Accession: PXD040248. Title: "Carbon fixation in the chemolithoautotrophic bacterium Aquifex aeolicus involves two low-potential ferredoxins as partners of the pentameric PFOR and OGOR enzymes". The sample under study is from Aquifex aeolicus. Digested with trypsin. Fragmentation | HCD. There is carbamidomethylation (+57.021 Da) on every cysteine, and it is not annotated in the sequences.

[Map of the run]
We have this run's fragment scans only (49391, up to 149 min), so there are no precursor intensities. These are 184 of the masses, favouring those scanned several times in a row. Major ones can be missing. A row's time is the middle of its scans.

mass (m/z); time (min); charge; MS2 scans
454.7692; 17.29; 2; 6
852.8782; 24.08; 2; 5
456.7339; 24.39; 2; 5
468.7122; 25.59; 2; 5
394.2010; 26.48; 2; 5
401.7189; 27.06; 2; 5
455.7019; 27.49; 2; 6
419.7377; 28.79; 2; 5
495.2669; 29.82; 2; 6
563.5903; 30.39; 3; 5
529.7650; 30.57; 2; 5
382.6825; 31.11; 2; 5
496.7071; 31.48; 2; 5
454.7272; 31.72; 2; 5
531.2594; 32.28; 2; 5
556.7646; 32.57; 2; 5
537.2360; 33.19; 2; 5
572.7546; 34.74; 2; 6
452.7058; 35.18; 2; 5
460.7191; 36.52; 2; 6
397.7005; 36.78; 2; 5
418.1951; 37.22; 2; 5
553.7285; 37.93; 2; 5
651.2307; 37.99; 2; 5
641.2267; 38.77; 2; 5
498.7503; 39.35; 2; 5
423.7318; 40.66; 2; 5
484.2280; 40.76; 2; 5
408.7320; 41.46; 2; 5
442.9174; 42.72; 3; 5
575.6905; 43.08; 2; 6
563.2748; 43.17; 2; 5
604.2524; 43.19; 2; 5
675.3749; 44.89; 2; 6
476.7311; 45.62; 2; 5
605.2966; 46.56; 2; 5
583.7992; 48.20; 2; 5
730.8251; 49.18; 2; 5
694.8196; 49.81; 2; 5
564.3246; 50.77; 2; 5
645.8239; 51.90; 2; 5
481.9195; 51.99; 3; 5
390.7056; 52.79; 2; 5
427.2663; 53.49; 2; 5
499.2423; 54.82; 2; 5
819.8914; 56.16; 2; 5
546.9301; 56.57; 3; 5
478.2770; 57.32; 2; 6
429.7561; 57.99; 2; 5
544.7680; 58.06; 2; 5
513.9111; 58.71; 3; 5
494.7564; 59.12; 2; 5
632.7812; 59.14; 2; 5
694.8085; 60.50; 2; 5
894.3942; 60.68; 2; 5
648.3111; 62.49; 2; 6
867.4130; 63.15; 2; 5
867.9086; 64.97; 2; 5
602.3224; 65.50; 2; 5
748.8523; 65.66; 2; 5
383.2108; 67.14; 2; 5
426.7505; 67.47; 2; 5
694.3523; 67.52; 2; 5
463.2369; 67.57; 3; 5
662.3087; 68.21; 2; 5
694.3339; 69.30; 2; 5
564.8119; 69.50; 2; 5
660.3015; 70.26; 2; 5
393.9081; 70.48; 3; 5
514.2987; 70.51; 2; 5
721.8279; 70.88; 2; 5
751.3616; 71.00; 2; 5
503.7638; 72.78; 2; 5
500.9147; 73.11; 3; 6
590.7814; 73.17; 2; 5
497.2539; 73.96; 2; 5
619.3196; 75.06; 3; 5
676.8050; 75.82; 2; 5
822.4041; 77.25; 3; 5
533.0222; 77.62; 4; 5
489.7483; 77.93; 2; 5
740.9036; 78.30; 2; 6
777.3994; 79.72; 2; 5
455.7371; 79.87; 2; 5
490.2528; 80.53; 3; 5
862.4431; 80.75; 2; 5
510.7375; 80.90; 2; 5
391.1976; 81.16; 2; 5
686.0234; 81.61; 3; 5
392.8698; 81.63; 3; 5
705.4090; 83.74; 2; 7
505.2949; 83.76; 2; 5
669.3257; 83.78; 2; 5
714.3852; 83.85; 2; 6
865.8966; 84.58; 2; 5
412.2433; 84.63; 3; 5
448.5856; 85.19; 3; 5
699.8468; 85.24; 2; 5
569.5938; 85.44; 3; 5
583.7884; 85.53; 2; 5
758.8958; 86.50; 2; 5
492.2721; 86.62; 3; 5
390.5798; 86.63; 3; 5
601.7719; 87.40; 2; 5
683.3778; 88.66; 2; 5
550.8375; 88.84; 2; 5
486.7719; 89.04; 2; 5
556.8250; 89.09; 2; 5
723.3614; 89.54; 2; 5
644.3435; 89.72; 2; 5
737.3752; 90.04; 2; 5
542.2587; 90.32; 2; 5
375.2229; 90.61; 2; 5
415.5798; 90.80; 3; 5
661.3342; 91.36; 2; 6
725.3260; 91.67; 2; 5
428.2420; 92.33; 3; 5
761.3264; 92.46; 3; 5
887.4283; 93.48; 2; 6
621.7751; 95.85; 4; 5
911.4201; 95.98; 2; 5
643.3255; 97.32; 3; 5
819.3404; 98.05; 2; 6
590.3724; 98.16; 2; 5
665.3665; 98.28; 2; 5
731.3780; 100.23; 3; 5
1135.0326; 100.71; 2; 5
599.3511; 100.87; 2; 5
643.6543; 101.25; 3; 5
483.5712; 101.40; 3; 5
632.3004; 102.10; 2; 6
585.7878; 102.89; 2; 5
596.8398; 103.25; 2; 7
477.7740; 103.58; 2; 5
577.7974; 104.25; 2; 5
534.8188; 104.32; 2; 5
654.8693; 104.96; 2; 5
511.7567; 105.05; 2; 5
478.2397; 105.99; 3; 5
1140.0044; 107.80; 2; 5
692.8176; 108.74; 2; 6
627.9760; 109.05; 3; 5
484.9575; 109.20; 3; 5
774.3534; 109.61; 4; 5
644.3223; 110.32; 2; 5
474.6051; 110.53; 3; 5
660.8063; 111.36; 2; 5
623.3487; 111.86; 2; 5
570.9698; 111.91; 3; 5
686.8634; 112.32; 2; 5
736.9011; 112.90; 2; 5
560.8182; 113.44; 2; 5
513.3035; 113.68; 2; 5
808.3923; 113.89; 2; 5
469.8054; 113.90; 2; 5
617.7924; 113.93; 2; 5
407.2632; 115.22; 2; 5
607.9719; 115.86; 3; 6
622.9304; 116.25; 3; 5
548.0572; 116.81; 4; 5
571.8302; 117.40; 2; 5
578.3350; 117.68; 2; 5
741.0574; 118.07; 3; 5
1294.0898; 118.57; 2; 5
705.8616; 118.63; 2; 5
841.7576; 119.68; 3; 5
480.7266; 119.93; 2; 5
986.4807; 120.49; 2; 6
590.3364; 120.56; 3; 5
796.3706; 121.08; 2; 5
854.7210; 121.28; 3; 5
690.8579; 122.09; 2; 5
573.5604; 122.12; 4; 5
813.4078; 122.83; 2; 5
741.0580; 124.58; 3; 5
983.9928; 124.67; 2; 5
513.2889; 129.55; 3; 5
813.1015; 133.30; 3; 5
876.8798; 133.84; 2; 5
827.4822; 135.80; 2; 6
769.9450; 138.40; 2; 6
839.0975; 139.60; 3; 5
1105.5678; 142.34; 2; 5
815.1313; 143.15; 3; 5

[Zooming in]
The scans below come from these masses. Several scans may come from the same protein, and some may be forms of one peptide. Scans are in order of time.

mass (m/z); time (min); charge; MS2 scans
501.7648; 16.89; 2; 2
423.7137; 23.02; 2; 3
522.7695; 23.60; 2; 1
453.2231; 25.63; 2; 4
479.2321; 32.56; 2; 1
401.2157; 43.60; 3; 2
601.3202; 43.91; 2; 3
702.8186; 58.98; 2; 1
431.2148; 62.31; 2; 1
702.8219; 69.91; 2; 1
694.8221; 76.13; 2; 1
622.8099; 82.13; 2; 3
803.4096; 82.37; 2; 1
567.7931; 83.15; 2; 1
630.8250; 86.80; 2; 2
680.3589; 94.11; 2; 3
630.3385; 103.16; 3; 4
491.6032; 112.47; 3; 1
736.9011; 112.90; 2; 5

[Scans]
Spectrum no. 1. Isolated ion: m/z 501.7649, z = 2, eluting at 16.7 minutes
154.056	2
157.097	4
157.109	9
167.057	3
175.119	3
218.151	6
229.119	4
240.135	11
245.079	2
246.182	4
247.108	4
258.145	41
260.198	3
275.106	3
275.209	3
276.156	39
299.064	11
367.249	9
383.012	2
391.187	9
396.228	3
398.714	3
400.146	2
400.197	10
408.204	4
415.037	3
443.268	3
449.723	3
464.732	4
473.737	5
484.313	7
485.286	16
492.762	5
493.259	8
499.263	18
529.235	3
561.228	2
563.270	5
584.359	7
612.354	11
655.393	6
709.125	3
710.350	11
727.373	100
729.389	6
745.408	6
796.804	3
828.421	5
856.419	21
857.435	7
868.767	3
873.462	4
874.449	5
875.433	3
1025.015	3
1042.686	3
Top candidate: RNEVIDEK
Confidence: very high
Protein: DNA-directed RNA polymerase subunit beta' (rpoC, O67763)
Fragment ions:
154.056	2	unassigned
157.097	4	unassigned
157.109	9	unassigned
167.057	3	unassigned
175.119	3	unassigned
218.151	6	unassigned
229.119	4	int. EV
240.135	11	unassigned
245.079	2	int. DE
246.182	4	unassigned
247.108	4	unassigned
258.145	41	y2-H2O+
260.198	3	unassigned
275.106	3	unassigned
275.209	3	unassigned
276.156	39	y2+
299.064	11	unassigned
367.249	9	unassigned
383.012	2	unassigned
391.187	9	y3+
396.228	3	unassigned
398.714	3	unassigned
400.146	2	unassigned
400.197	10	b3+
408.204	4	unassigned
415.037	3	unassigned
443.268	3	unassigned
449.723	3	unassigned
464.732	4	unassigned
473.737	5	unassigned
484.313	7	unassigned
485.286	16	unassigned
492.762	5	precursor-H2O++
493.259	8	precursor-NH3++
499.263	18	b4+
529.235	3	unassigned
561.228	2	unassigned
563.270	5	unassigned
584.359	7	unassigned
612.354	11	b5+
655.393	6	unassigned
709.125	3	unassigned
710.350	11	b6-NH3+
727.373	100	b6+
729.389	6	unassigned
745.408	6	unassigned
796.804	3	unassigned
828.421	5	y7-H2O+
856.419	21	b7+
857.435	7	unassigned
868.767	3	unassigned
873.462	4	unassigned
874.449	5	unassigned
875.433	3	unassigned
1025.015	3	unassigned
1042.686	3	unassigned

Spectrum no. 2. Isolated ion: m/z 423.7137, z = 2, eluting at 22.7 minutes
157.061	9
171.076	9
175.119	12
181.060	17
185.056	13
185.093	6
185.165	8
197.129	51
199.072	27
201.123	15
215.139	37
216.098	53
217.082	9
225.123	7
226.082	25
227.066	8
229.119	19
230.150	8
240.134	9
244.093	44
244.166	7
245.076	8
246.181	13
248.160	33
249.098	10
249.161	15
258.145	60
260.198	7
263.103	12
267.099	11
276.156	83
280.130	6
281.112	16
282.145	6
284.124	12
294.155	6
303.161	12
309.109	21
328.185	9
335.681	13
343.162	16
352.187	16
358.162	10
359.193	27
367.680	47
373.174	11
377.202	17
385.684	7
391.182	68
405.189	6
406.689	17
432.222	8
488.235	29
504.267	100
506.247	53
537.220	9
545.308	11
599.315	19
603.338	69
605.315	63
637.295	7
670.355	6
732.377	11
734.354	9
Compared with scan 1, the neutral mass is about 156.10 Da lighter. Recurring here: that scan's y2+ and y3+. Moved by the same mass: scan 1's b3+ to 244.09 (b2+ here), b4+ to 343.16 (b3+ here).
Top candidate: NEVIDEK
Confidence: very high
Protein: DNA-directed RNA polymerase subunit beta' (rpoC, O67763)
Fragment ions:
157.061	9	unassigned
171.076	9	unassigned
175.119	12	unassigned
181.060	17	unassigned
185.056	13	unassigned
185.093	6	unassigned
185.165	8	unassigned
197.129	51	unassigned
199.072	27	unassigned
201.123	15	unassigned
215.139	37	unassigned
216.098	53	a2+
217.082	9	unassigned
225.123	7	unassigned
226.082	25	b2-H2O+
227.066	8	b2-NH3+
229.119	19	unassigned
230.150	8	unassigned
240.134	9	unassigned
244.093	44	b2+
244.166	7	unassigned
245.076	8	unassigned
246.181	13	unassigned
248.160	33	unassigned
249.098	10	unassigned
249.161	15	unassigned
258.145	60	y2-H2O+
260.198	7	unassigned
263.103	12	unassigned
267.099	11	unassigned
276.156	83	y2+
280.130	6	unassigned
281.112	16	unassigned
282.145	6	unassigned
284.124	12	unassigned
294.155	6	unassigned
303.161	12	unassigned
309.109	21	unassigned
328.185	9	int. VID
335.681	13	unassigned
343.162	16	b3+
352.187	16	unassigned
358.162	10	int. IDE
359.193	27	unassigned
367.680	47	unassigned
373.174	11	y3-H2O+
377.202	17	unassigned
385.684	7	unassigned
391.182	68	y3+
405.189	6	unassigned
406.689	17	unassigned
432.222	8	unassigned
488.235	29	unassigned
504.267	100	y4+
506.247	53	unassigned
537.220	9	unassigned
545.308	11	unassigned
599.315	19	unassigned
603.338	69	y5+
605.315	63	unassigned
637.295	7	unassigned
670.355	6	unassigned
732.377	11	y6+
734.354	9	unassigned

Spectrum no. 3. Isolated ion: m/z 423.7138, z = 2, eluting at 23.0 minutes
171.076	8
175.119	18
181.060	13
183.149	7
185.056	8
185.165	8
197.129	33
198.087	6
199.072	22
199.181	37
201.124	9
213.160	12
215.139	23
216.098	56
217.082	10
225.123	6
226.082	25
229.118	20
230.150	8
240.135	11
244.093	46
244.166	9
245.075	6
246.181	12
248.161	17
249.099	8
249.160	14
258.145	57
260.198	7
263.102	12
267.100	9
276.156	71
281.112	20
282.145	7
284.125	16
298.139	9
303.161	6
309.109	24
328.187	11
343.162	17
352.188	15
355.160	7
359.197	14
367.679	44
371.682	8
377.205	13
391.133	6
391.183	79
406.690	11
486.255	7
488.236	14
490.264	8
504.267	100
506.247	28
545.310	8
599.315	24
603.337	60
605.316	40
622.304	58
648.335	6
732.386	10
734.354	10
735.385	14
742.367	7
The same precursor as scan 2 and at about the same time. Shared peaks include scan 2's b2+, b3+, y2+, y3+, y4+, y5+ and y6+.
Top candidate: NEVIDEK
Confidence: very high
Protein: DNA-directed RNA polymerase subunit beta' (rpoC, O67763)
Fragment ions:
171.076	8	unassigned
175.119	18	unassigned
181.060	13	unassigned
183.149	7	unassigned
185.056	8	unassigned
185.165	8	int. VI-CO
197.129	33	unassigned
198.087	6	unassigned
199.072	22	unassigned
199.181	37	unassigned
201.124	9	int. EV-CO
213.160	12	int. VI
215.139	23	unassigned
216.098	56	a2+
217.082	10	int. DE-CO
225.123	6	unassigned
226.082	25	b2-H2O+
229.118	20	int. EV
230.150	8	unassigned
240.135	11	unassigned
244.093	46	b2+
244.166	9	unassigned
245.075	6	int. DE
246.181	12	unassigned
248.161	17	unassigned
249.099	8	unassigned
249.160	14	unassigned
258.145	57	y2-H2O+
260.198	7	unassigned
263.102	12	unassigned
267.100	9	unassigned
276.156	71	y2+
281.112	20	unassigned
282.145	7	unassigned
284.125	16	unassigned
298.139	9	unassigned
303.161	6	unassigned
309.109	24	unassigned
328.187	11	int. VID
343.162	17	b3+
352.188	15	unassigned
355.160	7	unassigned
359.197	14	unassigned
367.679	44	unassigned
371.682	8	unassigned
377.205	13	unassigned
391.133	6	unassigned
391.183	79	y3+
406.690	11	unassigned
486.255	7	y4-H2O+
488.236	14	unassigned
490.264	8	unassigned
504.267	100	y4+
506.247	28	unassigned
545.310	8	unassigned
599.315	24	unassigned
603.337	60	y5+
605.316	40	unassigned
622.304	58	unassigned
648.335	6	unassigned
732.386	10	y6+
734.354	10	unassigned
735.385	14	unassigned
742.367	7	unassigned

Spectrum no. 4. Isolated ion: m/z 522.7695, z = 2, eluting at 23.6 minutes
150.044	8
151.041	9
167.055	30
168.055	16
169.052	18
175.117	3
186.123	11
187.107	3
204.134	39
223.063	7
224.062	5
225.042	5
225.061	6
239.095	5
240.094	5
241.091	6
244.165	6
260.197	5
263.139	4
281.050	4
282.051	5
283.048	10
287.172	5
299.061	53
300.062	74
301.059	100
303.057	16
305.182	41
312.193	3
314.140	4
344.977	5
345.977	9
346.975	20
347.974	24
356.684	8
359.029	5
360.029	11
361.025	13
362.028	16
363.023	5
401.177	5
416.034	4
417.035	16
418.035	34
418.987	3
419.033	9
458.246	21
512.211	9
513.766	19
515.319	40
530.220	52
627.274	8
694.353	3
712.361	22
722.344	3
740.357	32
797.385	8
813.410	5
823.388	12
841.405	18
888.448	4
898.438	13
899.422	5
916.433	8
Top candidate: EERDPITGK
Confidence: very high
Protein: DNA-directed RNA polymerase subunit beta' (rpoC, O67763)
Fragment ions:
150.044	8	unassigned
151.041	9	unassigned
167.055	30	unassigned
168.055	16	unassigned
169.052	18	unassigned
175.117	3	unassigned
186.123	11	y2-H2O+
187.107	3	y2-NH3+
204.134	39	y2+
223.063	7	unassigned
224.062	5	unassigned
225.042	5	unassigned
225.061	6	unassigned
239.095	5	unassigned
240.094	5	unassigned
241.091	6	unassigned
244.165	6	unassigned
260.197	5	unassigned
263.139	4	unassigned
281.050	4	unassigned
282.051	5	unassigned
283.048	10	unassigned
287.172	5	y3-H2O+
299.061	53	unassigned
300.062	74	unassigned
301.059	100	unassigned
303.057	16	unassigned
305.182	41	y3+
312.193	3	int. PIT
314.140	4	b5++
344.977	5	unassigned
345.977	9	unassigned
346.975	20	unassigned
347.974	24	unassigned
356.684	8	unassigned
359.029	5	unassigned
360.029	11	unassigned
361.025	13	unassigned
362.028	16	unassigned
363.023	5	unassigned
401.177	5	int. ERD
416.034	4	unassigned
417.035	16	unassigned
418.035	34	unassigned
418.987	3	unassigned
419.033	9	unassigned
458.246	21	y8++
512.211	9	b4-H2O+
513.766	19	precursor-H2O++
515.319	40	y5+
530.220	52	b4+
627.274	8	b5+
694.353	3	unassigned
712.361	22	a6+
722.344	3	b6-H2O+
740.357	32	b6+
797.385	8	unassigned
813.410	5	a7+
823.388	12	b7-H2O+
841.405	18	b7+
888.448	4	unassigned
898.438	13	unassigned
899.422	5	unassigned
916.433	8	unassigned

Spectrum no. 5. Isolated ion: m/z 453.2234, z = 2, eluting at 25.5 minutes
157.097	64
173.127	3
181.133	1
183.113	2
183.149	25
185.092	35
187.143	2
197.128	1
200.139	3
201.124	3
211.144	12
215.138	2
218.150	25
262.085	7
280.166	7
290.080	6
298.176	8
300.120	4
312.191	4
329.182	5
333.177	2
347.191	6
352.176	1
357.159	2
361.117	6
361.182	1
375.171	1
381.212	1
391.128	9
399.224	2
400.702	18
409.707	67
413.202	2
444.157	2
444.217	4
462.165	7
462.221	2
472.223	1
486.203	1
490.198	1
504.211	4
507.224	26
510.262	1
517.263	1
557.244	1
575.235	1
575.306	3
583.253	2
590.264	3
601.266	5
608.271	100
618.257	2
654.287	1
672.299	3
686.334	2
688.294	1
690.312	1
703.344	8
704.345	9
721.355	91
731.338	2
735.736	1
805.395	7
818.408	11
Top candidate: SPLTCEAK
Confidence: very high
Protein: DNA-directed RNA polymerase subunit beta' (rpoC, O67763)
Fragment ions:
157.097	64	a2+
173.127	3	unassigned
181.133	1	unassigned
183.113	2	unassigned
183.149	25	int. PL-CO
185.092	35	b2+
187.143	2	int. LT-CO
197.128	1	int. LT-H2O
200.139	3	y2-H2O+
201.124	3	y2-NH3+
211.144	12	int. PL
215.138	2	int. LT
218.150	25	y2+
262.085	7	int. TC
280.166	7	b3-H2O+
290.080	6	int. CE
298.176	8	b3+
300.120	4	unassigned
312.191	4	int. PLT
329.182	5	y3-H2O+
333.177	2	unassigned
347.191	6	y3+
352.176	1	y6-H2O++
357.159	2	int. LTC-H2O
361.117	6	int. CEA
361.182	1	y6++
375.171	1	int. LTC
381.212	1	b4-H2O+
391.128	9	int. TCE
399.224	2	b4+
400.702	18	y7-H2O++
409.707	67	y7++
413.202	2	unassigned
444.157	2	unassigned
444.217	4	precursor-H2O++
462.165	7	int. TCEA
462.221	2	unassigned
472.223	1	int. PLTC
486.203	1	unassigned
490.198	1	y4-NH3+
504.211	4	int. LTCE
507.224	26	y4+
510.262	1	unassigned
517.263	1	unassigned
557.244	1	unassigned
575.235	1	unassigned
575.306	3	unassigned
583.253	2	unassigned
590.264	3	y5-H2O+
601.266	5	int. PLTCE
608.271	100	y5+
618.257	2	unassigned
654.287	1	unassigned
672.299	3	int. PLTCEA
686.334	2	unassigned
688.294	1	b6+
690.312	1	unassigned
703.344	8	y6-H2O+
704.345	9	unassigned
721.355	91	y6+
731.338	2	unassigned
735.736	1	unassigned
805.395	7	unassigned
818.408	11	y7+
Likely co-fragmented peptide: VTEIEGEK/2 at m/z 452.73, with 333.18 is y3+, 462.22 is y4+, 575.31 is y5+, 704.35 is y6+, 805.40 is y7+

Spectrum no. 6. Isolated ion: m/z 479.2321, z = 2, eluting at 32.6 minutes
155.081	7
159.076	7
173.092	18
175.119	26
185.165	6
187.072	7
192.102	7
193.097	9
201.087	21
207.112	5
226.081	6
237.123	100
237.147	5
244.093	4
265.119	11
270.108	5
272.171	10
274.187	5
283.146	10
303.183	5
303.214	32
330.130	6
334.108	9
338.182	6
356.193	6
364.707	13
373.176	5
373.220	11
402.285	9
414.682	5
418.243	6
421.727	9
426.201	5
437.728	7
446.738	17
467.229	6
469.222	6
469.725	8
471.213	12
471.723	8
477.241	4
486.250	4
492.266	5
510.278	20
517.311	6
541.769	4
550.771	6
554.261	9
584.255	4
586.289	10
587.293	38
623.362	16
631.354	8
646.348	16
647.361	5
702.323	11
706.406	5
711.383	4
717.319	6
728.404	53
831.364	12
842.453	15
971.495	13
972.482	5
Top candidate: DAM(+15.99)LHTPR via the M+1 peak
Confidence: high
Protein: DNA-directed RNA polymerase subunit beta' (rpoC, O67763)
Fragment ions:
155.081	7	unassigned
159.076	7	a2+
173.092	18	unassigned
175.119	26	y1+
185.165	6	unassigned
187.072	7	b2+
192.102	7	unassigned
193.097	9	unassigned
201.087	21	unassigned
207.112	5	unassigned
226.081	6	unassigned
237.123	100	unassigned
237.147	5	unassigned
244.093	4	unassigned
265.119	11	unassigned
270.108	5	b3-CH4SO+
272.171	10	y2+
274.187	5	unassigned
283.146	10	unassigned
303.183	5	y5-H2O++
303.214	32	unassigned
330.130	6	unassigned
334.108	9	b3+
338.182	6	unassigned
356.193	6	y3-NH3+
364.707	13	unassigned
373.176	5	unassigned
373.220	11	y3+
402.285	9	unassigned
414.682	5	unassigned
418.243	6	unassigned
421.727	9	unassigned
426.201	5	unassigned
437.728	7	unassigned
446.738	17	precursor-CH4SO++
467.229	6	unassigned
469.222	6	unassigned
469.725	8	precursor-H2O++
471.213	12	unassigned
471.723	8	unassigned
477.241	4	unassigned
486.250	4	unassigned
492.266	5	y4-H2O+
510.278	20	y4+
517.311	6	unassigned
541.769	4	unassigned
550.771	6	unassigned
554.261	9	unassigned
584.255	4	b5+
586.289	10	unassigned
587.293	38	unassigned
623.362	16	y5+
631.354	8	unassigned
646.348	16	unassigned
647.361	5	unassigned
702.323	11	unassigned
706.406	5	unassigned
711.383	4	unassigned
717.319	6	unassigned
728.404	53	unassigned
831.364	12	unassigned
842.453	15	unassigned
971.495	13	unassigned
972.482	5	unassigned

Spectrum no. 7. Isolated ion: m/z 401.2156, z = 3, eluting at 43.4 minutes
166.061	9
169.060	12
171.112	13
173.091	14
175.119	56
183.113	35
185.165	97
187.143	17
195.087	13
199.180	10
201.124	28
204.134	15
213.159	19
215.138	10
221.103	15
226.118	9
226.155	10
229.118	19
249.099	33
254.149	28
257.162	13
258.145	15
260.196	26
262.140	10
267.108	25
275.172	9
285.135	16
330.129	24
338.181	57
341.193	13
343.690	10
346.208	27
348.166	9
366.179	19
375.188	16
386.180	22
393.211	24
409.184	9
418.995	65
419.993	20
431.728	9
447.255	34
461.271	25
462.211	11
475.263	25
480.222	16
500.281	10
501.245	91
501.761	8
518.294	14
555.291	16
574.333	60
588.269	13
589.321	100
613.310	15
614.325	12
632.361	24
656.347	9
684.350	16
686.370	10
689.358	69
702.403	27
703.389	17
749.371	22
Top candidate: TFHIGGAATAQK
Confidence: very high
Protein: DNA-directed RNA polymerase subunit beta' (rpoC, O67763)
Fragment ions:
166.061	9	unassigned
169.060	12	unassigned
171.112	13	unassigned
173.091	14	unassigned
175.119	56	unassigned
183.113	35	unassigned
185.165	97	unassigned
187.143	17	unassigned
195.087	13	unassigned
199.180	10	unassigned
201.124	28	unassigned
204.134	15	unassigned
213.159	19	unassigned
215.138	10	unassigned
221.103	15	unassigned
226.118	9	unassigned
226.155	10	unassigned
229.118	19	unassigned
249.099	33	unassigned
254.149	28	unassigned
257.162	13	y2-H2O+
258.145	15	y2-NH3+
260.196	26	unassigned
262.140	10	unassigned
267.108	25	unassigned
275.172	9	y2+
285.135	16	unassigned
330.129	24	unassigned
338.181	57	unassigned
341.193	13	unassigned
343.690	10	unassigned
346.208	27	y3+
348.166	9	unassigned
366.179	19	unassigned
375.188	16	unassigned
386.180	22	b3+
393.211	24	unassigned
409.184	9	unassigned
418.995	65	unassigned
419.993	20	unassigned
431.728	9	unassigned
447.255	34	y4+
461.271	25	unassigned
462.211	11	unassigned
475.263	25	unassigned
480.222	16	unassigned
500.281	10	y5-H2O+
501.245	91	unassigned
501.761	8	unassigned
518.294	14	y5+
555.291	16	unassigned
574.333	60	unassigned
588.269	13	unassigned
589.321	100	unassigned
613.310	15	b6+
614.325	12	unassigned
632.361	24	unassigned
656.347	9	a7+
684.350	16	b7+
686.370	10	unassigned
689.358	69	unassigned
702.403	27	unassigned
703.389	17	unassigned
749.371	22	unassigned

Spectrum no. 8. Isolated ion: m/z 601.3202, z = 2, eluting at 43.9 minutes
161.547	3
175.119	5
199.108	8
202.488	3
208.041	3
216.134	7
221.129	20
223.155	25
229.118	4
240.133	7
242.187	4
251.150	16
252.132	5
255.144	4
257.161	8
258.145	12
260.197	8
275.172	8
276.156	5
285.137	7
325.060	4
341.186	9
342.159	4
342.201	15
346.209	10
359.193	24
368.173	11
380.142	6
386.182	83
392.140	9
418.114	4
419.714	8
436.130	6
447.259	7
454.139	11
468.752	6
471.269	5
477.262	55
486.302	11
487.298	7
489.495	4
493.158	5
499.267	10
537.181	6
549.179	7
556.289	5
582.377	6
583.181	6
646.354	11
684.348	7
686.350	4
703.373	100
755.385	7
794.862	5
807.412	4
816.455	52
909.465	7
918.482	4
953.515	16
The same neutral mass as scan 7, in a different charge state and at about the same time. Shared peaks include scan 7's b3+, b7+, y2+, y3+ and y4+.
Top candidate: TFHIGGAATAQK
Confidence: very high
Protein: DNA-directed RNA polymerase subunit beta' (rpoC, O67763)
Fragment ions:
161.547	3	unassigned
175.119	5	unassigned
199.108	8	unassigned
202.488	3	unassigned
208.041	3	unassigned
216.134	7	unassigned
221.129	20	a2+
223.155	25	int. HI-CO
229.118	4	unassigned
240.133	7	unassigned
242.187	4	unassigned
251.150	16	int. HI
252.132	5	unassigned
255.144	4	unassigned
257.161	8	y2-H2O+
258.145	12	y2-NH3+
260.197	8	unassigned
275.172	8	y2+
276.156	5	unassigned
285.137	7	int. FH
325.060	4	unassigned
341.186	9	unassigned
342.159	4	unassigned
342.201	15	unassigned
346.209	10	y3+
359.193	24	unassigned
368.173	11	b3-H2O+
380.142	6	unassigned
386.182	83	b3+
392.140	9	unassigned
418.114	4	unassigned
419.714	8	b9-H2O++
436.130	6	unassigned
447.259	7	y4+
454.139	11	unassigned
468.752	6	y10-NH3++
471.269	5	a4+
477.262	55	y10++
486.302	11	unassigned
487.298	7	unassigned
489.495	4	unassigned
493.158	5	unassigned
499.267	10	b4+
537.181	6	unassigned
549.179	7	unassigned
556.289	5	b5+
582.377	6	unassigned
583.181	6	unassigned
646.354	11	y7+
684.348	7	b7+
686.350	4	y8-NH3+
703.373	100	y8+
755.385	7	b8+
794.862	5	unassigned
807.412	4	unassigned
816.455	52	y9+
909.465	7	b10-H2O+
918.482	4	unassigned
953.515	16	y10+

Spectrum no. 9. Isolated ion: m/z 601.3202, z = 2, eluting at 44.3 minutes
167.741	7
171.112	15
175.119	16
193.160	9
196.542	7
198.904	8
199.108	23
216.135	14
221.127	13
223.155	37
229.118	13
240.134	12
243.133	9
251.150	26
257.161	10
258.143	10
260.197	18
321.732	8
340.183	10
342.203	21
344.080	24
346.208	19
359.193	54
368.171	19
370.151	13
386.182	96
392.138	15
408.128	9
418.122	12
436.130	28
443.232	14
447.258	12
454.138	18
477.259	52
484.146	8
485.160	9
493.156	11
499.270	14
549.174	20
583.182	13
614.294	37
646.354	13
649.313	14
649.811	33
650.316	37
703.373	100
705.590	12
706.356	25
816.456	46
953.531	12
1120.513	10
Same precursor as scan 8 and at about the same time. The peaks in common include scan 8's b4+, y3+, y4+, y7+, y8+, y9+, y10+ and y10++.
Top candidate: TFHIGGAATAQK
Confidence: very high
Protein: DNA-directed RNA polymerase subunit beta' (rpoC, O67763)
Fragment ions:
167.741	7	unassigned
171.112	15	unassigned
175.119	16	unassigned
193.160	9	unassigned
196.542	7	unassigned
198.904	8	unassigned
199.108	23	unassigned
216.135	14	unassigned
221.127	13	a2+
223.155	37	unassigned
229.118	13	unassigned
240.134	12	unassigned
243.133	9	unassigned
251.150	26	unassigned
257.161	10	y2-H2O+
258.143	10	y2-NH3+
260.197	18	unassigned
321.732	8	unassigned
340.183	10	unassigned
342.203	21	unassigned
344.080	24	unassigned
346.208	19	y3+
359.193	54	unassigned
368.171	19	b3-H2O+
370.151	13	unassigned
386.182	96	b3+
392.138	15	unassigned
408.128	9	unassigned
418.122	12	unassigned
436.130	28	unassigned
443.232	14	unassigned
447.258	12	y4+
454.138	18	unassigned
477.259	52	y10++
484.146	8	unassigned
485.160	9	unassigned
493.156	11	unassigned
499.270	14	b4+
549.174	20	unassigned
583.182	13	unassigned
614.294	37	unassigned
646.354	13	y7+
649.313	14	unassigned
649.811	33	unassigned
650.316	37	unassigned
703.373	100	y8+
705.590	12	unassigned
706.356	25	unassigned
816.456	46	y9+
953.531	12	y10+
1120.513	10	unassigned

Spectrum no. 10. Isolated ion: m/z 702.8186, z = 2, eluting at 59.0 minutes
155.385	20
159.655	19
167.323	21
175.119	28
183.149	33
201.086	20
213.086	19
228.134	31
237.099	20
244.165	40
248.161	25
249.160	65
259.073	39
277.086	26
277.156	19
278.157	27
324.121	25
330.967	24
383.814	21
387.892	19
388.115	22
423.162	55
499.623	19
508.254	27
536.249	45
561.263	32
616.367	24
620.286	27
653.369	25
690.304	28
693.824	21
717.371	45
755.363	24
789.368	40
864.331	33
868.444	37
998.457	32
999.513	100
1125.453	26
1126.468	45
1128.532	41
Top candidate: EM(+15.99)EPIVEAGEER
Confidence: very high
Protein: DNA-directed RNA polymerase subunit beta' (rpoC, O67763)
Fragment ions:
155.385	20	unassigned
159.655	19	unassigned
167.323	21	unassigned
175.119	28	y1+
183.149	33	unassigned
201.086	20	unassigned
213.086	19	b2-CH4SO+
228.134	31	unassigned
237.099	20	unassigned
244.165	40	unassigned
248.161	25	unassigned
249.160	65	unassigned
259.073	39	b2-H2O+
277.086	26	b2+
277.156	19	unassigned
278.157	27	unassigned
324.121	25	unassigned
330.967	24	unassigned
383.814	21	unassigned
387.892	19	unassigned
388.115	22	b3-H2O+
423.162	55	unassigned
499.623	19	unassigned
508.254	27	unassigned
536.249	45	unassigned
561.263	32	y5+
616.367	24	unassigned
620.286	27	unassigned
653.369	25	unassigned
690.304	28	y6+
693.824	21	precursor-H2O++
717.371	45	unassigned
755.363	24	unassigned
789.368	40	y7+
864.331	33	unassigned
868.444	37	unassigned
998.457	32	unassigned
999.513	100	y9+
1125.453	26	unassigned
1126.468	45	unassigned
1128.532	41	unassigned

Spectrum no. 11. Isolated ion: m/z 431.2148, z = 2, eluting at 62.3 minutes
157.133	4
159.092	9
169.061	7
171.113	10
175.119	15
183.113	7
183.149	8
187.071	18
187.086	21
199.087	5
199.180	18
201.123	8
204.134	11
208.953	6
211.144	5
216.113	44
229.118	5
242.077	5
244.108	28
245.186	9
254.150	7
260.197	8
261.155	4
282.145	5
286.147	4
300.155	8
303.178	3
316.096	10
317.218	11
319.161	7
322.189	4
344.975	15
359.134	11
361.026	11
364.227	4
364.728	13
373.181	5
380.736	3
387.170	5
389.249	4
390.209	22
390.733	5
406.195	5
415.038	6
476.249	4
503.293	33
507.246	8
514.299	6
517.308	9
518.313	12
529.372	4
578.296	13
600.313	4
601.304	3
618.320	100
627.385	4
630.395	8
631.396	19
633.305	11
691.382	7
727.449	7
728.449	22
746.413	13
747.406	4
Top candidate: GWDLSQR
Confidence: very high
Protein: DNA-directed RNA polymerase subunit beta' (rpoC, O67763)
Fragment ions:
157.133	4	unassigned
159.092	9	imm W
169.061	7	unassigned
171.113	10	unassigned
175.119	15	y1+
183.113	7	unassigned
183.149	8	unassigned
187.071	18	unassigned
187.086	21	unassigned
199.087	5	unassigned
199.180	18	unassigned
201.123	8	unassigned
204.134	11	unassigned
208.953	6	unassigned
211.144	5	unassigned
216.113	44	a2+
229.118	5	unassigned
242.077	5	unassigned
244.108	28	b2+
245.186	9	unassigned
254.150	7	unassigned
260.197	8	unassigned
261.155	4	unassigned
282.145	5	unassigned
286.147	4	unassigned
300.155	8	unassigned
303.178	3	y2+
316.096	10	unassigned
317.218	11	unassigned
319.161	7	unassigned
322.189	4	unassigned
344.975	15	unassigned
359.134	11	b3+
361.026	11	unassigned
364.227	4	unassigned
364.728	13	unassigned
373.181	5	y3-NH3+
380.736	3	unassigned
387.170	5	unassigned
389.249	4	unassigned
390.209	22	y3+
390.733	5	unassigned
406.195	5	unassigned
415.038	6	unassigned
476.249	4	unassigned
503.293	33	y4+
507.246	8	unassigned
514.299	6	unassigned
517.308	9	unassigned
518.313	12	unassigned
529.372	4	unassigned
578.296	13	unassigned
600.313	4	y5-H2O+
601.304	3	unassigned
618.320	100	y5+
627.385	4	unassigned
630.395	8	unassigned
631.396	19	unassigned
633.305	11	unassigned
691.382	7	unassigned
727.449	7	unassigned
728.449	22	unassigned
746.413	13	unassigned
747.406	4	unassigned

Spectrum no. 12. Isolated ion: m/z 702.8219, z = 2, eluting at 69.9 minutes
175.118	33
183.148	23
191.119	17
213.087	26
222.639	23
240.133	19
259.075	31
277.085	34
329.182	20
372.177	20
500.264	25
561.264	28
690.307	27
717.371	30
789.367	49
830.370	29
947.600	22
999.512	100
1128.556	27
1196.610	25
The same precursor as scan 10, but 11 min later. Shared peaks include that scan's b2+, y1+, y5+, y6+, y7+ and y9+.
Top candidate: EM(+15.99)EPIVEAGEER
Confidence: very high
Protein: DNA-directed RNA polymerase subunit beta' (rpoC, O67763)
Fragment ions:
175.118	33	y1+
183.148	23	unassigned
191.119	17	unassigned
213.087	26	b2-CH4SO+
222.639	23	unassigned
240.133	19	unassigned
259.075	31	b2-H2O+
277.085	34	b2+
329.182	20	unassigned
372.177	20	unassigned
500.264	25	y9++
561.264	28	y5+
690.307	27	y6+
717.371	30	unassigned
789.367	49	y7+
830.370	29	unassigned
947.600	22	unassigned
999.512	100	y9+
1128.556	27	y10+
1196.610	25	unassigned

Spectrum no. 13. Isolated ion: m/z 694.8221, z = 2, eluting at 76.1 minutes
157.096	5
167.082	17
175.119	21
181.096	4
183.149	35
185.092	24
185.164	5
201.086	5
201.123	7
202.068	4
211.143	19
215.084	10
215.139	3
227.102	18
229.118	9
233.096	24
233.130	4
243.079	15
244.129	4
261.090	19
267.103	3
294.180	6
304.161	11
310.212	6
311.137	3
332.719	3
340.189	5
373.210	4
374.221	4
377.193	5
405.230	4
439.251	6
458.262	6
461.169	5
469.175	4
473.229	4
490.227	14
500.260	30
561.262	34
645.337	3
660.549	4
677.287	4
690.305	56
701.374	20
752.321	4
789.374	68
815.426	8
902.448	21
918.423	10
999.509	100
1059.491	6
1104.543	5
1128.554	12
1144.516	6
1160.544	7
Compared with scan 10, this peptide measures about 15.99 Da lighter. The peaks in common include scan 10's y1+, y5+, y6+, y7+ and y9+. Moved by the same mass: scan 10's b2+ to 261.09.
Top candidate: EMEPIVEAGEER
Confidence: very high
Protein: DNA-directed RNA polymerase subunit beta' (rpoC, O67763)
Fragment ions:
157.096	5	unassigned
167.082	17	unassigned
175.119	21	y1+
181.096	4	unassigned
183.149	35	int. PI-CO
185.092	24	unassigned
185.164	5	unassigned
201.086	5	int. EA
201.123	7	int. VE-CO
202.068	4	unassigned
211.143	19	int. PI
215.084	10	unassigned
215.139	3	unassigned
227.102	18	int. EP
229.118	9	int. VE
233.096	24	a2+
233.130	4	unassigned
243.079	15	b2-H2O+
244.129	4	unassigned
261.090	19	b2+
267.103	3	unassigned
294.180	6	unassigned
304.161	11	y2+
310.212	6	int. PIV
311.137	3	unassigned
332.719	3	unassigned
340.189	5	int. EPI
373.210	4	unassigned
374.221	4	unassigned
377.193	5	unassigned
405.230	4	unassigned
439.251	6	int. EPIV
458.262	6	unassigned
461.169	5	unassigned
469.175	4	b4-H2O+
473.229	4	unassigned
490.227	14	y4+
500.260	30	y9++
561.262	34	y5+
645.337	3	unassigned
660.549	4	unassigned
677.287	4	unassigned
690.305	56	y6+
701.374	20	unassigned
752.321	4	unassigned
789.374	68	y7+
815.426	8	unassigned
902.448	21	unassigned
918.423	10	unassigned
999.509	100	y9+
1059.491	6	unassigned
1104.543	5	unassigned
1128.554	12	y10+
1144.516	6	unassigned
1160.544	7	unassigned

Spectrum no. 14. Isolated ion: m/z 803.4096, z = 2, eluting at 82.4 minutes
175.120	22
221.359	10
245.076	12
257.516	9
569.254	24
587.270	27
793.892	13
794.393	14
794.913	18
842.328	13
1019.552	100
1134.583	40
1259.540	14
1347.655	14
Top candidate: EDVKDPYTGEIIAR
Confidence: high
Protein: DNA-directed RNA polymerase subunit beta' (rpoC, O67763)
Fragment ions:
175.120	22	y1+
221.359	10	unassigned
245.076	12	b2+
257.516	9	unassigned
569.254	24	b5-H2O+
587.270	27	b5+
793.892	13	unassigned
794.393	14	unassigned
794.913	18	unassigned
842.328	13	unassigned
1019.552	100	y9+
1134.583	40	y10+
1259.540	14	unassigned
1347.655	14	unassigned

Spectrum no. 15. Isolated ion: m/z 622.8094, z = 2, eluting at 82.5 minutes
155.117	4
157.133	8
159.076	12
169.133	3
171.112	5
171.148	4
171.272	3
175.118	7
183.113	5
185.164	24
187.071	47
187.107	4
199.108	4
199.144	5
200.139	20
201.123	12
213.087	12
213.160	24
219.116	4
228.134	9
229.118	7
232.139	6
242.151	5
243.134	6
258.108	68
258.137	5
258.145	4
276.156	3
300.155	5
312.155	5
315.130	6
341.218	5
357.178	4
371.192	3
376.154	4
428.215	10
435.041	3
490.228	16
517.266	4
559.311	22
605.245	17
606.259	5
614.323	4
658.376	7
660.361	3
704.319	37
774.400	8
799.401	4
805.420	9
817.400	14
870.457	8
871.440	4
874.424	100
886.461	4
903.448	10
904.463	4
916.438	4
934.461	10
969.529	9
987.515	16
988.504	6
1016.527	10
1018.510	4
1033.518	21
Top candidate: DAAIGIVDEEGR
Confidence: very high
Protein: DNA-directed RNA polymerase subunit beta' (rpoC, O67763)
Fragment ions:
155.117	4	unassigned
157.133	8	unassigned
159.076	12	a2+
169.133	3	unassigned
171.112	5	int. IG
171.148	4	unassigned
171.272	3	unassigned
175.118	7	y1+
183.113	5	unassigned
185.164	24	int. IV-CO
187.071	47	b2+
187.107	4	unassigned
199.108	4	unassigned
199.144	5	unassigned
200.139	20	unassigned
201.123	12	unassigned
213.087	12	unassigned
213.160	24	int. IV
219.116	4	unassigned
228.134	9	unassigned
229.118	7	unassigned
232.139	6	y2+
242.151	5	int. AIG
243.134	6	unassigned
258.108	68	b3+
258.137	5	unassigned
258.145	4	unassigned
276.156	3	unassigned
300.155	5	unassigned
312.155	5	unassigned
315.130	6	unassigned
341.218	5	unassigned
357.178	4	unassigned
371.192	3	b4+
376.154	4	unassigned
428.215	10	b5+
435.041	3	unassigned
490.228	16	y4+
517.266	4	unassigned
559.311	22	unassigned
605.245	17	y5+
606.259	5	unassigned
614.323	4	unassigned
658.376	7	unassigned
660.361	3	unassigned
704.319	37	y6+
774.400	8	unassigned
799.401	4	y7-H2O+
805.420	9	unassigned
817.400	14	y7+
870.457	8	unassigned
871.440	4	unassigned
874.424	100	y8+
886.461	4	unassigned
903.448	10	unassigned
904.463	4	unassigned
916.438	4	unassigned
934.461	10	unassigned
969.529	9	unassigned
987.515	16	y9+
988.504	6	unassigned
1016.527	10	unassigned
1018.510	4	unassigned
1033.518	21	unassigned

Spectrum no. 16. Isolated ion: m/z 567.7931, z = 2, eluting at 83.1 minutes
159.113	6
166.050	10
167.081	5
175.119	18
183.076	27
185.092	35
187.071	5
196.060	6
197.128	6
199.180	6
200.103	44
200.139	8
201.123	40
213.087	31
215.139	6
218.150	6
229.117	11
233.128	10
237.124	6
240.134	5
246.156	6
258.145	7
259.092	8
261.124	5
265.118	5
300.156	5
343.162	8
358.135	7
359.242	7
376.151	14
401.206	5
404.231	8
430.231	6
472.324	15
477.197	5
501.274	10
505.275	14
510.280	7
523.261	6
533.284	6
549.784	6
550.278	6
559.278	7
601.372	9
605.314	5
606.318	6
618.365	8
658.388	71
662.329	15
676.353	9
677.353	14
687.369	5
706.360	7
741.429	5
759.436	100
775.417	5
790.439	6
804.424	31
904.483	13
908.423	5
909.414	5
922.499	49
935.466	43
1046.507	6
Top candidate: DPYTGEIIAR
Confidence: very high
Protein: DNA-directed RNA polymerase subunit beta' (rpoC, O67763)
Fragment ions:
159.113	6	unassigned
166.050	10	unassigned
167.081	5	unassigned
175.119	18	y1+
183.076	27	unassigned
185.092	35	a2+
187.071	5	int. GE
196.060	6	unassigned
197.128	6	unassigned
199.180	6	unassigned
200.103	44	unassigned
200.139	8	unassigned
201.123	40	unassigned
213.087	31	b2+
215.139	6	unassigned
218.150	6	unassigned
229.117	11	unassigned
233.128	10	int. PY-CO
237.124	6	int. YT-CO
240.134	5	unassigned
246.156	6	y2+
258.145	7	unassigned
259.092	8	unassigned
261.124	5	int. PY
265.118	5	int. YT
300.156	5	int. GEI
343.162	8	unassigned
358.135	7	unassigned
359.242	7	y3+
376.151	14	b3+
401.206	5	int. TGEI
404.231	8	unassigned
430.231	6	unassigned
472.324	15	y4+
477.197	5	b4+
501.274	10	y9-H2O++
505.275	14	unassigned
510.280	7	y9++
523.261	6	unassigned
533.284	6	unassigned
549.784	6	unassigned
550.278	6	unassigned
559.278	7	precursor-NH3++
601.372	9	y5+
605.314	5	unassigned
606.318	6	unassigned
618.365	8	unassigned
658.388	71	y6+
662.329	15	unassigned
676.353	9	unassigned
677.353	14	unassigned
687.369	5	unassigned
706.360	7	unassigned
741.429	5	y7-H2O+
759.436	100	y7+
775.417	5	unassigned
790.439	6	unassigned
804.424	31	unassigned
904.483	13	y8-H2O+
908.423	5	unassigned
909.414	5	unassigned
922.499	49	y8+
935.466	43	unassigned
1046.507	6	unassigned

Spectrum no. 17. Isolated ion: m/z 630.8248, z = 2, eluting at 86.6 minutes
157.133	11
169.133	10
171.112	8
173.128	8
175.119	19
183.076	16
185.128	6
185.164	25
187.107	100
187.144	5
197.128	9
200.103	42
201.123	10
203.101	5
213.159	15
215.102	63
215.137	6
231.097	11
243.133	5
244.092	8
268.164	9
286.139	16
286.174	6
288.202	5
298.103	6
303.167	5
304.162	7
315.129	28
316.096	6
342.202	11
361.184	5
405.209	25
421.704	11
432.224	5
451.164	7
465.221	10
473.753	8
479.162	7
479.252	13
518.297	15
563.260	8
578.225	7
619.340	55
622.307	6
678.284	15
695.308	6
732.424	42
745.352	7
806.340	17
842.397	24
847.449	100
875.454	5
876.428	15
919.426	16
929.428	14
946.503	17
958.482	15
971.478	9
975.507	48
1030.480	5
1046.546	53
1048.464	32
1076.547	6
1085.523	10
Top candidate: DVAQDITITER
Confidence: very high
Protein: DNA-directed RNA polymerase subunit beta' (rpoC, O67763)
Fragment ions:
157.133	11	unassigned
169.133	10	unassigned
171.112	8	int. VA
173.128	8	unassigned
175.119	19	y1+
183.076	16	unassigned
185.128	6	unassigned
185.164	25	unassigned
187.107	100	a2+
187.144	5	int. IT-CO
197.128	9	int. IT-H2O
200.103	42	int. AQ
201.123	10	unassigned
203.101	5	int. TE-CO
213.159	15	unassigned
215.102	63	b2+
215.137	6	int. IT
231.097	11	int. TE
243.133	5	unassigned
244.092	8	int. QD
268.164	9	unassigned
286.139	16	b3+
286.174	6	unassigned
288.202	5	unassigned
298.103	6	unassigned
303.167	5	unassigned
304.162	7	y2+
315.129	28	int. AQD
316.096	6	unassigned
342.202	11	unassigned
361.184	5	unassigned
405.209	25	y3+
421.704	11	unassigned
432.224	5	unassigned
451.164	7	unassigned
465.221	10	unassigned
473.753	8	unassigned
479.162	7	unassigned
479.252	13	y8-H2O++
518.297	15	y4+
563.260	8	unassigned
578.225	7	unassigned
619.340	55	y5+
622.307	6	precursor-NH3++
678.284	15	unassigned
695.308	6	unassigned
732.424	42	y6+
745.352	7	unassigned
806.340	17	unassigned
842.397	24	unassigned
847.449	100	y7+
875.454	5	unassigned
876.428	15	unassigned
919.426	16	unassigned
929.428	14	unassigned
946.503	17	unassigned
958.482	15	y8-NH3+
971.478	9	unassigned
975.507	48	y8+
1030.480	5	unassigned
1046.546	53	y9+
1048.464	32	unassigned
1076.547	6	unassigned
1085.523	10	unassigned

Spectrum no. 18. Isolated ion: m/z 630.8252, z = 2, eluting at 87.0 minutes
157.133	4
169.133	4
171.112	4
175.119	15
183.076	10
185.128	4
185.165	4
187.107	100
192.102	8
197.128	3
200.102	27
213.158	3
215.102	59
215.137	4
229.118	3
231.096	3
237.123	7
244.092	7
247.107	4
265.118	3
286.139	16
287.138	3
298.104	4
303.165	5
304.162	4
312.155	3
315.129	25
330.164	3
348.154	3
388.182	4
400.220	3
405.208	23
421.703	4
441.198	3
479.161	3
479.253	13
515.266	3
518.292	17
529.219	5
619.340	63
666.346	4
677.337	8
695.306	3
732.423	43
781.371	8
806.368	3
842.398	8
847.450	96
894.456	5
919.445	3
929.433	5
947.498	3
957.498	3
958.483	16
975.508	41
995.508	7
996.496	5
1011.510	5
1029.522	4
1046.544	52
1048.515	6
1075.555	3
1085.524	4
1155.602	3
The same precursor as scan 17 and at about the same time. The peaks in common include that scan's y2+, y3+, y4+, y5+, y6+, y7+, y8+ and y9+.
Top candidate: DVAQDITITER
Confidence: very high
Protein: DNA-directed RNA polymerase subunit beta' (rpoC, O67763)
Fragment ions:
157.133	4	unassigned
169.133	4	unassigned
171.112	4	int. VA
175.119	15	y1+
183.076	10	unassigned
185.128	4	unassigned
185.165	4	unassigned
187.107	100	a2+
192.102	8	unassigned
197.128	3	int. IT-H2O
200.102	27	int. AQ
213.158	3	unassigned
215.102	59	b2+
215.137	4	int. IT
229.118	3	int. DI
231.096	3	int. TE
237.123	7	unassigned
244.092	7	int. QD
247.107	4	unassigned
265.118	3	unassigned
286.139	16	b3+
287.138	3	y2-NH3+
298.104	4	unassigned
303.165	5	unassigned
304.162	4	y2+
312.155	3	int. DIT-H2O
315.129	25	int. AQD
330.164	3	int. DIT
348.154	3	unassigned
388.182	4	y3-NH3+
400.220	3	unassigned
405.208	23	y3+
421.703	4	unassigned
441.198	3	unassigned
479.161	3	unassigned
479.253	13	y8-H2O++
515.266	3	y9-NH3++
518.292	17	y4+
529.219	5	b5+
619.340	63	y5+
666.346	4	unassigned
677.337	8	unassigned
695.306	3	unassigned
732.423	43	y6+
781.371	8	unassigned
806.368	3	unassigned
842.398	8	unassigned
847.450	96	y7+
894.456	5	unassigned
919.445	3	unassigned
929.433	5	unassigned
947.498	3	unassigned
957.498	3	unassigned
958.483	16	y8-NH3+
975.508	41	y8+
995.508	7	unassigned
996.496	5	unassigned
1011.510	5	unassigned
1029.522	4	y9-NH3+
1046.544	52	y9+
1048.515	6	unassigned
1075.555	3	unassigned
1085.524	4	unassigned
1155.602	3	unassigned

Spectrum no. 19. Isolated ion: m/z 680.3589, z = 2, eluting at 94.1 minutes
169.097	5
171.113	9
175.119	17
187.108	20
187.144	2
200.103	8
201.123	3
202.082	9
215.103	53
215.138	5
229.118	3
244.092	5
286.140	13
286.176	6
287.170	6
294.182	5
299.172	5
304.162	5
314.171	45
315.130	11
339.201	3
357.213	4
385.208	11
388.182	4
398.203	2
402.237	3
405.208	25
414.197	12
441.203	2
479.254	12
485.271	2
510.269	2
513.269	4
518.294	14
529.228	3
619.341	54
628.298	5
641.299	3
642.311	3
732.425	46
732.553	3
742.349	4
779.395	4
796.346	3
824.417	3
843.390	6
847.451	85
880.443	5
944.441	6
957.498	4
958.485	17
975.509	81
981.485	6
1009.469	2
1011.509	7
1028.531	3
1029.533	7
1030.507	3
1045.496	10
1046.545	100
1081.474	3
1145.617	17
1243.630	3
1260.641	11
Relative to scan 18, this peptide measures about 99.07 Da heavier. The peaks in common include that scan's y2+, y3+, y4+, y5+, y6+, y7+, y8+ and y9+. Shifted by that mass: that scan's b2+ to 314.17 (b3+ here), b3+ to 385.21 (b4+ here), b5+ to 628.30 (b6+ here).
Top candidate: VDVAQDITITER
Confidence: very high
Protein: DNA-directed RNA polymerase subunit beta' (rpoC, O67763)
Fragment ions:
169.097	5	unassigned
171.113	9	int. VA
175.119	17	y1+
187.108	20	a2+
187.144	2	int. IT-CO
200.103	8	int. AQ
201.123	3	int. DI-CO
202.082	9	unassigned
215.103	53	b2+
215.138	5	int. IT
229.118	3	int. DI
244.092	5	int. QD
286.140	13	int. DVA
286.176	6	a3+
287.170	6	unassigned
294.182	5	unassigned
299.172	5	int. VAQ
304.162	5	y2+
314.171	45	b3+
315.130	11	int. AQD
339.201	3	unassigned
357.213	4	a4+
385.208	11	b4+
388.182	4	y3-NH3+
398.203	2	unassigned
402.237	3	unassigned
405.208	25	y3+
414.197	12	int. DVAQ
441.203	2	unassigned
479.254	12	y8-H2O++
485.271	2	a5+
510.269	2	unassigned
513.269	4	b5+
518.294	14	y4+
529.228	3	unassigned
619.341	54	y5+
628.298	5	b6+
641.299	3	unassigned
642.311	3	unassigned
732.425	46	y6+
732.553	3	unassigned
742.349	4	unassigned
779.395	4	unassigned
796.346	3	unassigned
824.417	3	b8-H2O+
843.390	6	unassigned
847.451	85	y7+
880.443	5	unassigned
944.441	6	unassigned
957.498	4	y8-H2O+
958.485	17	y8-NH3+
975.509	81	y8+
981.485	6	unassigned
1009.469	2	unassigned
1011.509	7	unassigned
1028.531	3	y9-H2O+
1029.533	7	unassigned
1030.507	3	unassigned
1045.496	10	unassigned
1046.545	100	y9+
1081.474	3	unassigned
1145.617	17	y10+
1243.630	3	unassigned
1260.641	11	y11+

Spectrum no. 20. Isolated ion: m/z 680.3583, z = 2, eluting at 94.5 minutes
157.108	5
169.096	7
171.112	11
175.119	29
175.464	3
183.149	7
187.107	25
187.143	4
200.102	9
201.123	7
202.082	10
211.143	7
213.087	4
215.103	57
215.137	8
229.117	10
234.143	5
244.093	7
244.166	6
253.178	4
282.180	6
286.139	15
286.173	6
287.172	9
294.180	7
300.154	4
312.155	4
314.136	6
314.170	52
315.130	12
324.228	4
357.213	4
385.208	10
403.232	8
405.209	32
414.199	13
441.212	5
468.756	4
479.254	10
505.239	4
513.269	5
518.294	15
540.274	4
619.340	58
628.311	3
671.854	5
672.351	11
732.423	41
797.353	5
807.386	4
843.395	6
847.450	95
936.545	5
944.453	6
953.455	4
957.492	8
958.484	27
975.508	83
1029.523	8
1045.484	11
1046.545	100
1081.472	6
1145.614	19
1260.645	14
The same precursor as scan 19 and at about the same time. The peaks in common include that scan's y4+, y5+, y6+, y7+, y8+, y9+, y10+ and y11+.
Top candidate: VDVAQDITITER
Confidence: very high
Protein: DNA-directed RNA polymerase subunit beta' (rpoC, O67763)
Fragment ions:
157.108	5	y1-H2O+
169.096	7	unassigned
171.112	11	int. VA
175.119	29	y1+
175.464	3	unassigned
183.149	7	unassigned
187.107	25	a2+
187.143	4	int. IT-CO
200.102	9	int. AQ
201.123	7	int. DI-CO
202.082	10	unassigned
211.143	7	unassigned
213.087	4	unassigned
215.103	57	b2+
215.137	8	int. IT
229.117	10	int. DI
234.143	5	unassigned
244.093	7	int. QD
244.166	6	unassigned
253.178	4	unassigned
282.180	6	unassigned
286.139	15	int. DVA
286.173	6	a3+
287.172	9	unassigned
294.180	7	unassigned
300.154	4	unassigned
312.155	4	unassigned
314.136	6	unassigned
314.170	52	b3+
315.130	12	int. AQD
324.228	4	unassigned
357.213	4	a4+
385.208	10	b4+
403.232	8	unassigned
405.209	32	y3+
414.199	13	int. DVAQ
441.212	5	unassigned
468.756	4	unassigned
479.254	10	y8-H2O++
505.239	4	unassigned
513.269	5	b5+
518.294	15	y4+
540.274	4	unassigned
619.340	58	y5+
628.311	3	unassigned
671.854	5	unassigned
672.351	11	unassigned
732.423	41	y6+
797.353	5	unassigned
807.386	4	unassigned
843.395	6	unassigned
847.450	95	y7+
936.545	5	unassigned
944.453	6	unassigned
953.455	4	unassigned
957.492	8	y8-H2O+
958.484	27	y8-NH3+
975.508	83	y8+
1029.523	8	y9-NH3+
1045.484	11	unassigned
1046.545	100	y9+
1081.472	6	unassigned
1145.614	19	y10+
1260.645	14	y11+

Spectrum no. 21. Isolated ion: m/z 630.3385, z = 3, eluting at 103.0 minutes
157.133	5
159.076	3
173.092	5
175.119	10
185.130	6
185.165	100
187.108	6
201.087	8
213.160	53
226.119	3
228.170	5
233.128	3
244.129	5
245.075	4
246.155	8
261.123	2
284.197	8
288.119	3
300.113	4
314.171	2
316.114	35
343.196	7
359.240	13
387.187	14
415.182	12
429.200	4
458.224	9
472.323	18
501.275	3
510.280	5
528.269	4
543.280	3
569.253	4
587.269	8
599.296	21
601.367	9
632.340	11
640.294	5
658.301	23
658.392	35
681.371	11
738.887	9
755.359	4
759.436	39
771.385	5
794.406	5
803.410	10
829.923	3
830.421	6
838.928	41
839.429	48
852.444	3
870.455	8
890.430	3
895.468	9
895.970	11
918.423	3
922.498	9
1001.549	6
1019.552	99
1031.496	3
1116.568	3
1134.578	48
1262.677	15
Against scan 14, the neutral mass is about 283.19 Da heavier. Shared peaks include scan 14's y1+, y9+ and y10+. Moved by the same mass: scan 14's b2+ to 528.27 (b5+ here), b5+ to 870.46 (b8+ here).
Top candidate: VLAEDVKDPYTGEIIAR
Confidence: very high
Protein: DNA-directed RNA polymerase subunit beta' (rpoC, O67763)
Fragment ions:
157.133	5	int. LA-CO
159.076	3	int. TG
173.092	5	int. AE-CO
175.119	10	y1+
185.130	6	int. LA
185.165	100	a2+
187.108	6	unassigned
201.087	8	int. AE
213.160	53	b2+
226.119	3	unassigned
228.170	5	int. VK
233.128	3	int. PY-CO
244.129	5	int. KD
245.075	4	int. ED
246.155	8	y2+
261.123	2	int. PY
284.197	8	b3+
288.119	3	int. TGE
300.113	4	unassigned
314.171	2	int. LAE
316.114	35	int. AED
343.196	7	int. DVK
359.240	13	y3+
387.187	14	unassigned
415.182	12	int. AEDV
429.200	4	int. LAED
458.224	9	int. DVKD
472.323	18	y4+
501.275	3	y9-H2O++
510.280	5	y9++
528.269	4	b5+
543.280	3	unassigned
569.253	4	unassigned
587.269	8	unassigned
599.296	21	unassigned
601.367	9	y5+
632.340	11	unassigned
640.294	5	unassigned
658.301	23	unassigned
658.392	35	y6+
681.371	11	y12++
738.887	9	y13++
755.359	4	unassigned
759.436	39	y7+
771.385	5	unassigned
794.406	5	y14-H2O++
803.410	10	y14++
829.923	3	y15-H2O++
830.421	6	y15-NH3++
838.928	41	y15++
839.429	48	y15++ M+1
852.444	3	b8-H2O+
870.455	8	b8+
890.430	3	unassigned
895.468	9	y16++
895.970	11	y16++ M+1
918.423	3	unassigned
922.498	9	y8+
1001.549	6	y9-H2O+
1019.552	99	y9+
1031.496	3	unassigned
1116.568	3	y10-H2O+
1134.578	48	y10+
1262.677	15	y11+

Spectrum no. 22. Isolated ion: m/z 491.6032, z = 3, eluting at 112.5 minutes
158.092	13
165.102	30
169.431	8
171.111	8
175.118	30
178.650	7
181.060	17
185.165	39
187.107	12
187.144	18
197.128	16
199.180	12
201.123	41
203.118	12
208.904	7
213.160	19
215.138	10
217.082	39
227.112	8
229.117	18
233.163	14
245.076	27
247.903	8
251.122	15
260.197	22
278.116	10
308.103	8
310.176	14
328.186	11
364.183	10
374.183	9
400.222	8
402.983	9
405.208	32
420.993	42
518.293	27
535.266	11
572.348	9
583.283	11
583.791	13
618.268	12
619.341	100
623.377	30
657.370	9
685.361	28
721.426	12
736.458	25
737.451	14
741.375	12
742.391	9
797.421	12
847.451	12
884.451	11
Against scan 19, the neutral mass is about 113.08 Da heavier. Shared peaks include scan 19's y1+, y3+, y4+, y5+ and y7+. Shifted by that mass: scan 19's b2+ to 328.19 (b3+ here), b6+ to 741.38 (b7+ here).
Top candidate: LVDVAQDITITER
Confidence: very high
Protein: DNA-directed RNA polymerase subunit beta' (rpoC, O67763)
Fragment ions:
158.092	13	y1-NH3+
165.102	30	unassigned
169.431	8	unassigned
171.111	8	unassigned
175.118	30	y1+
178.650	7	unassigned
181.060	17	unassigned
185.165	39	a2+
187.107	12	unassigned
187.144	18	unassigned
197.128	16	unassigned
199.180	12	unassigned
201.123	41	unassigned
203.118	12	unassigned
208.904	7	unassigned
213.160	19	b2+
215.138	10	unassigned
217.082	39	unassigned
227.112	8	unassigned
229.117	18	unassigned
233.163	14	unassigned
245.076	27	unassigned
247.903	8	unassigned
251.122	15	unassigned
260.197	22	unassigned
278.116	10	unassigned
308.103	8	unassigned
310.176	14	y5++
328.186	11	b3+
364.183	10	unassigned
374.183	9	unassigned
400.222	8	unassigned
402.983	9	unassigned
405.208	32	y3+
420.993	42	unassigned
518.293	27	y4+
535.266	11	unassigned
572.348	9	unassigned
583.283	11	unassigned
583.791	13	unassigned
618.268	12	unassigned
619.341	100	y5+
623.377	30	unassigned
657.370	9	unassigned
685.361	28	unassigned
721.426	12	unassigned
736.458	25	unassigned
737.451	14	unassigned
741.375	12	b7+
742.391	9	unassigned
797.421	12	unassigned
847.451	12	y7+
884.451	11	unassigned

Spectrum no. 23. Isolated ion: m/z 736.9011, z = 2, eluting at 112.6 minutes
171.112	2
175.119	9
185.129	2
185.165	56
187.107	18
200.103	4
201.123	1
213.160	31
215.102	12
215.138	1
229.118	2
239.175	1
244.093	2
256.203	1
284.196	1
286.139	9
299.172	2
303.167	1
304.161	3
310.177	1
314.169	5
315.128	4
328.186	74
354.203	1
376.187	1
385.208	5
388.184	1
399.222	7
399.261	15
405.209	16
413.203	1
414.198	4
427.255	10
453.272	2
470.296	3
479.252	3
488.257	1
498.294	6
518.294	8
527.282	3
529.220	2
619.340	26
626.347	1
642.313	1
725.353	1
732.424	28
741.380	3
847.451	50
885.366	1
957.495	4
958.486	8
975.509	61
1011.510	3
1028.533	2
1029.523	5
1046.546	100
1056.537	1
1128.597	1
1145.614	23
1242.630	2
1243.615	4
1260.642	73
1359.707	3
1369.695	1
The same neutral mass as scan 22, at another charge and at about the same time. Recurring here: that scan's b2+, b3+, b7+, y1+, y3+, y4+, y5+ and y7+.
Top candidate: LVDVAQDITITER
Confidence: very high
Protein: DNA-directed RNA polymerase subunit beta' (rpoC, O67763)
Fragment ions:
171.112	2	int. VA
175.119	9	y1+
185.129	2	unassigned
185.165	56	a2+
187.107	18	int. VD-CO
200.103	4	int. AQ
201.123	1	int. DI-CO
213.160	31	b2+
215.102	12	int. VD
215.138	1	int. IT
229.118	2	int. DI
239.175	1	unassigned
244.093	2	int. QD
256.203	1	unassigned
284.196	1	unassigned
286.139	9	int. DVA
299.172	2	int. VAQ
303.167	1	unassigned
304.161	3	y2+
310.177	1	b3-H2O+
314.169	5	int. VDV
315.128	4	int. AQD
328.186	74	b3+
354.203	1	unassigned
376.187	1	unassigned
385.208	5	int. VDVA
388.184	1	y3-NH3+
399.222	7	unassigned
399.261	15	a4+
405.209	16	y3+
413.203	1	unassigned
414.198	4	int. DVAQ
427.255	10	b4+
453.272	2	unassigned
470.296	3	a5+
479.252	3	y8-H2O++
488.257	1	y8++
498.294	6	b5+
518.294	8	y4+
527.282	3	unassigned
529.220	2	unassigned
619.340	26	y5+
626.347	1	b6+
642.313	1	unassigned
725.353	1	unassigned
732.424	28	y6+
741.380	3	b7+
847.451	50	y7+
885.366	1	unassigned
957.495	4	y8-H2O+
958.486	8	y8-NH3+
975.509	61	y8+
1011.510	3	unassigned
1028.533	2	y9-H2O+
1029.523	5	y9-NH3+
1046.546	100	y9+
1056.537	1	unassigned
1128.597	1	y10-NH3+
1145.614	23	y10+
1242.630	2	y11-H2O+
1243.615	4	y11-NH3+
1260.642	73	y11+
1359.707	3	y12+
1369.695	1	unassigned

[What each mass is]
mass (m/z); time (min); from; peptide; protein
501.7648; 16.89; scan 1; RNEVIDEK; rpoC
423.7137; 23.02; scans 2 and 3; NEVIDEK; rpoC
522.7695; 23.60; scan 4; EERDPITGK; rpoC
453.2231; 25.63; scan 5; SPLTCEAK; rpoC
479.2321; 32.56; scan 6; DAM(+15.99)LHTPR via the M+1 peak; rpoC
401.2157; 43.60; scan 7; TFHIGGAATAQK; rpoC
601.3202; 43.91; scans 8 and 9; TFHIGGAATAQK; rpoC
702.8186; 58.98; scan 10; EM(+15.99)EPIVEAGEER; rpoC
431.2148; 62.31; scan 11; GWDLSQR; rpoC
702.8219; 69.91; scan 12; EM(+15.99)EPIVEAGEER; rpoC
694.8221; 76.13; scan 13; EMEPIVEAGEER; rpoC
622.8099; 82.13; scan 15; DAAIGIVDEEGR; rpoC
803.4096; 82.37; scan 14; EDVKDPYTGEIIAR; rpoC
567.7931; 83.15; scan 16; DPYTGEIIAR; rpoC
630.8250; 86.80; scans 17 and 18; DVAQDITITER; rpoC
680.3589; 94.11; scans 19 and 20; VDVAQDITITER; rpoC
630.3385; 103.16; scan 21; VLAEDVKDPYTGEIIAR; rpoC
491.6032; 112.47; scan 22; LVDVAQDITITER; rpoC
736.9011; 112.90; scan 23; LVDVAQDITITER; rpoC

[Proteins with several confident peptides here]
- Scans 1, 2, 3, 4, 5, 6, 7, 8, 9, 10, 11, 12, 13, 14, 15, 16, 17, 18, 19, 20, 21, 22 and 23: 15 peptides of DNA-directed RNA polymerase subunit beta' (rpoC, O67763). These scans cover residues 914-926, 935-946, 957-981, 998-1005, 1014-1020, 1048-1059, 1093-1104, 1162-1170 and 1182-1189 of its 1574 residues.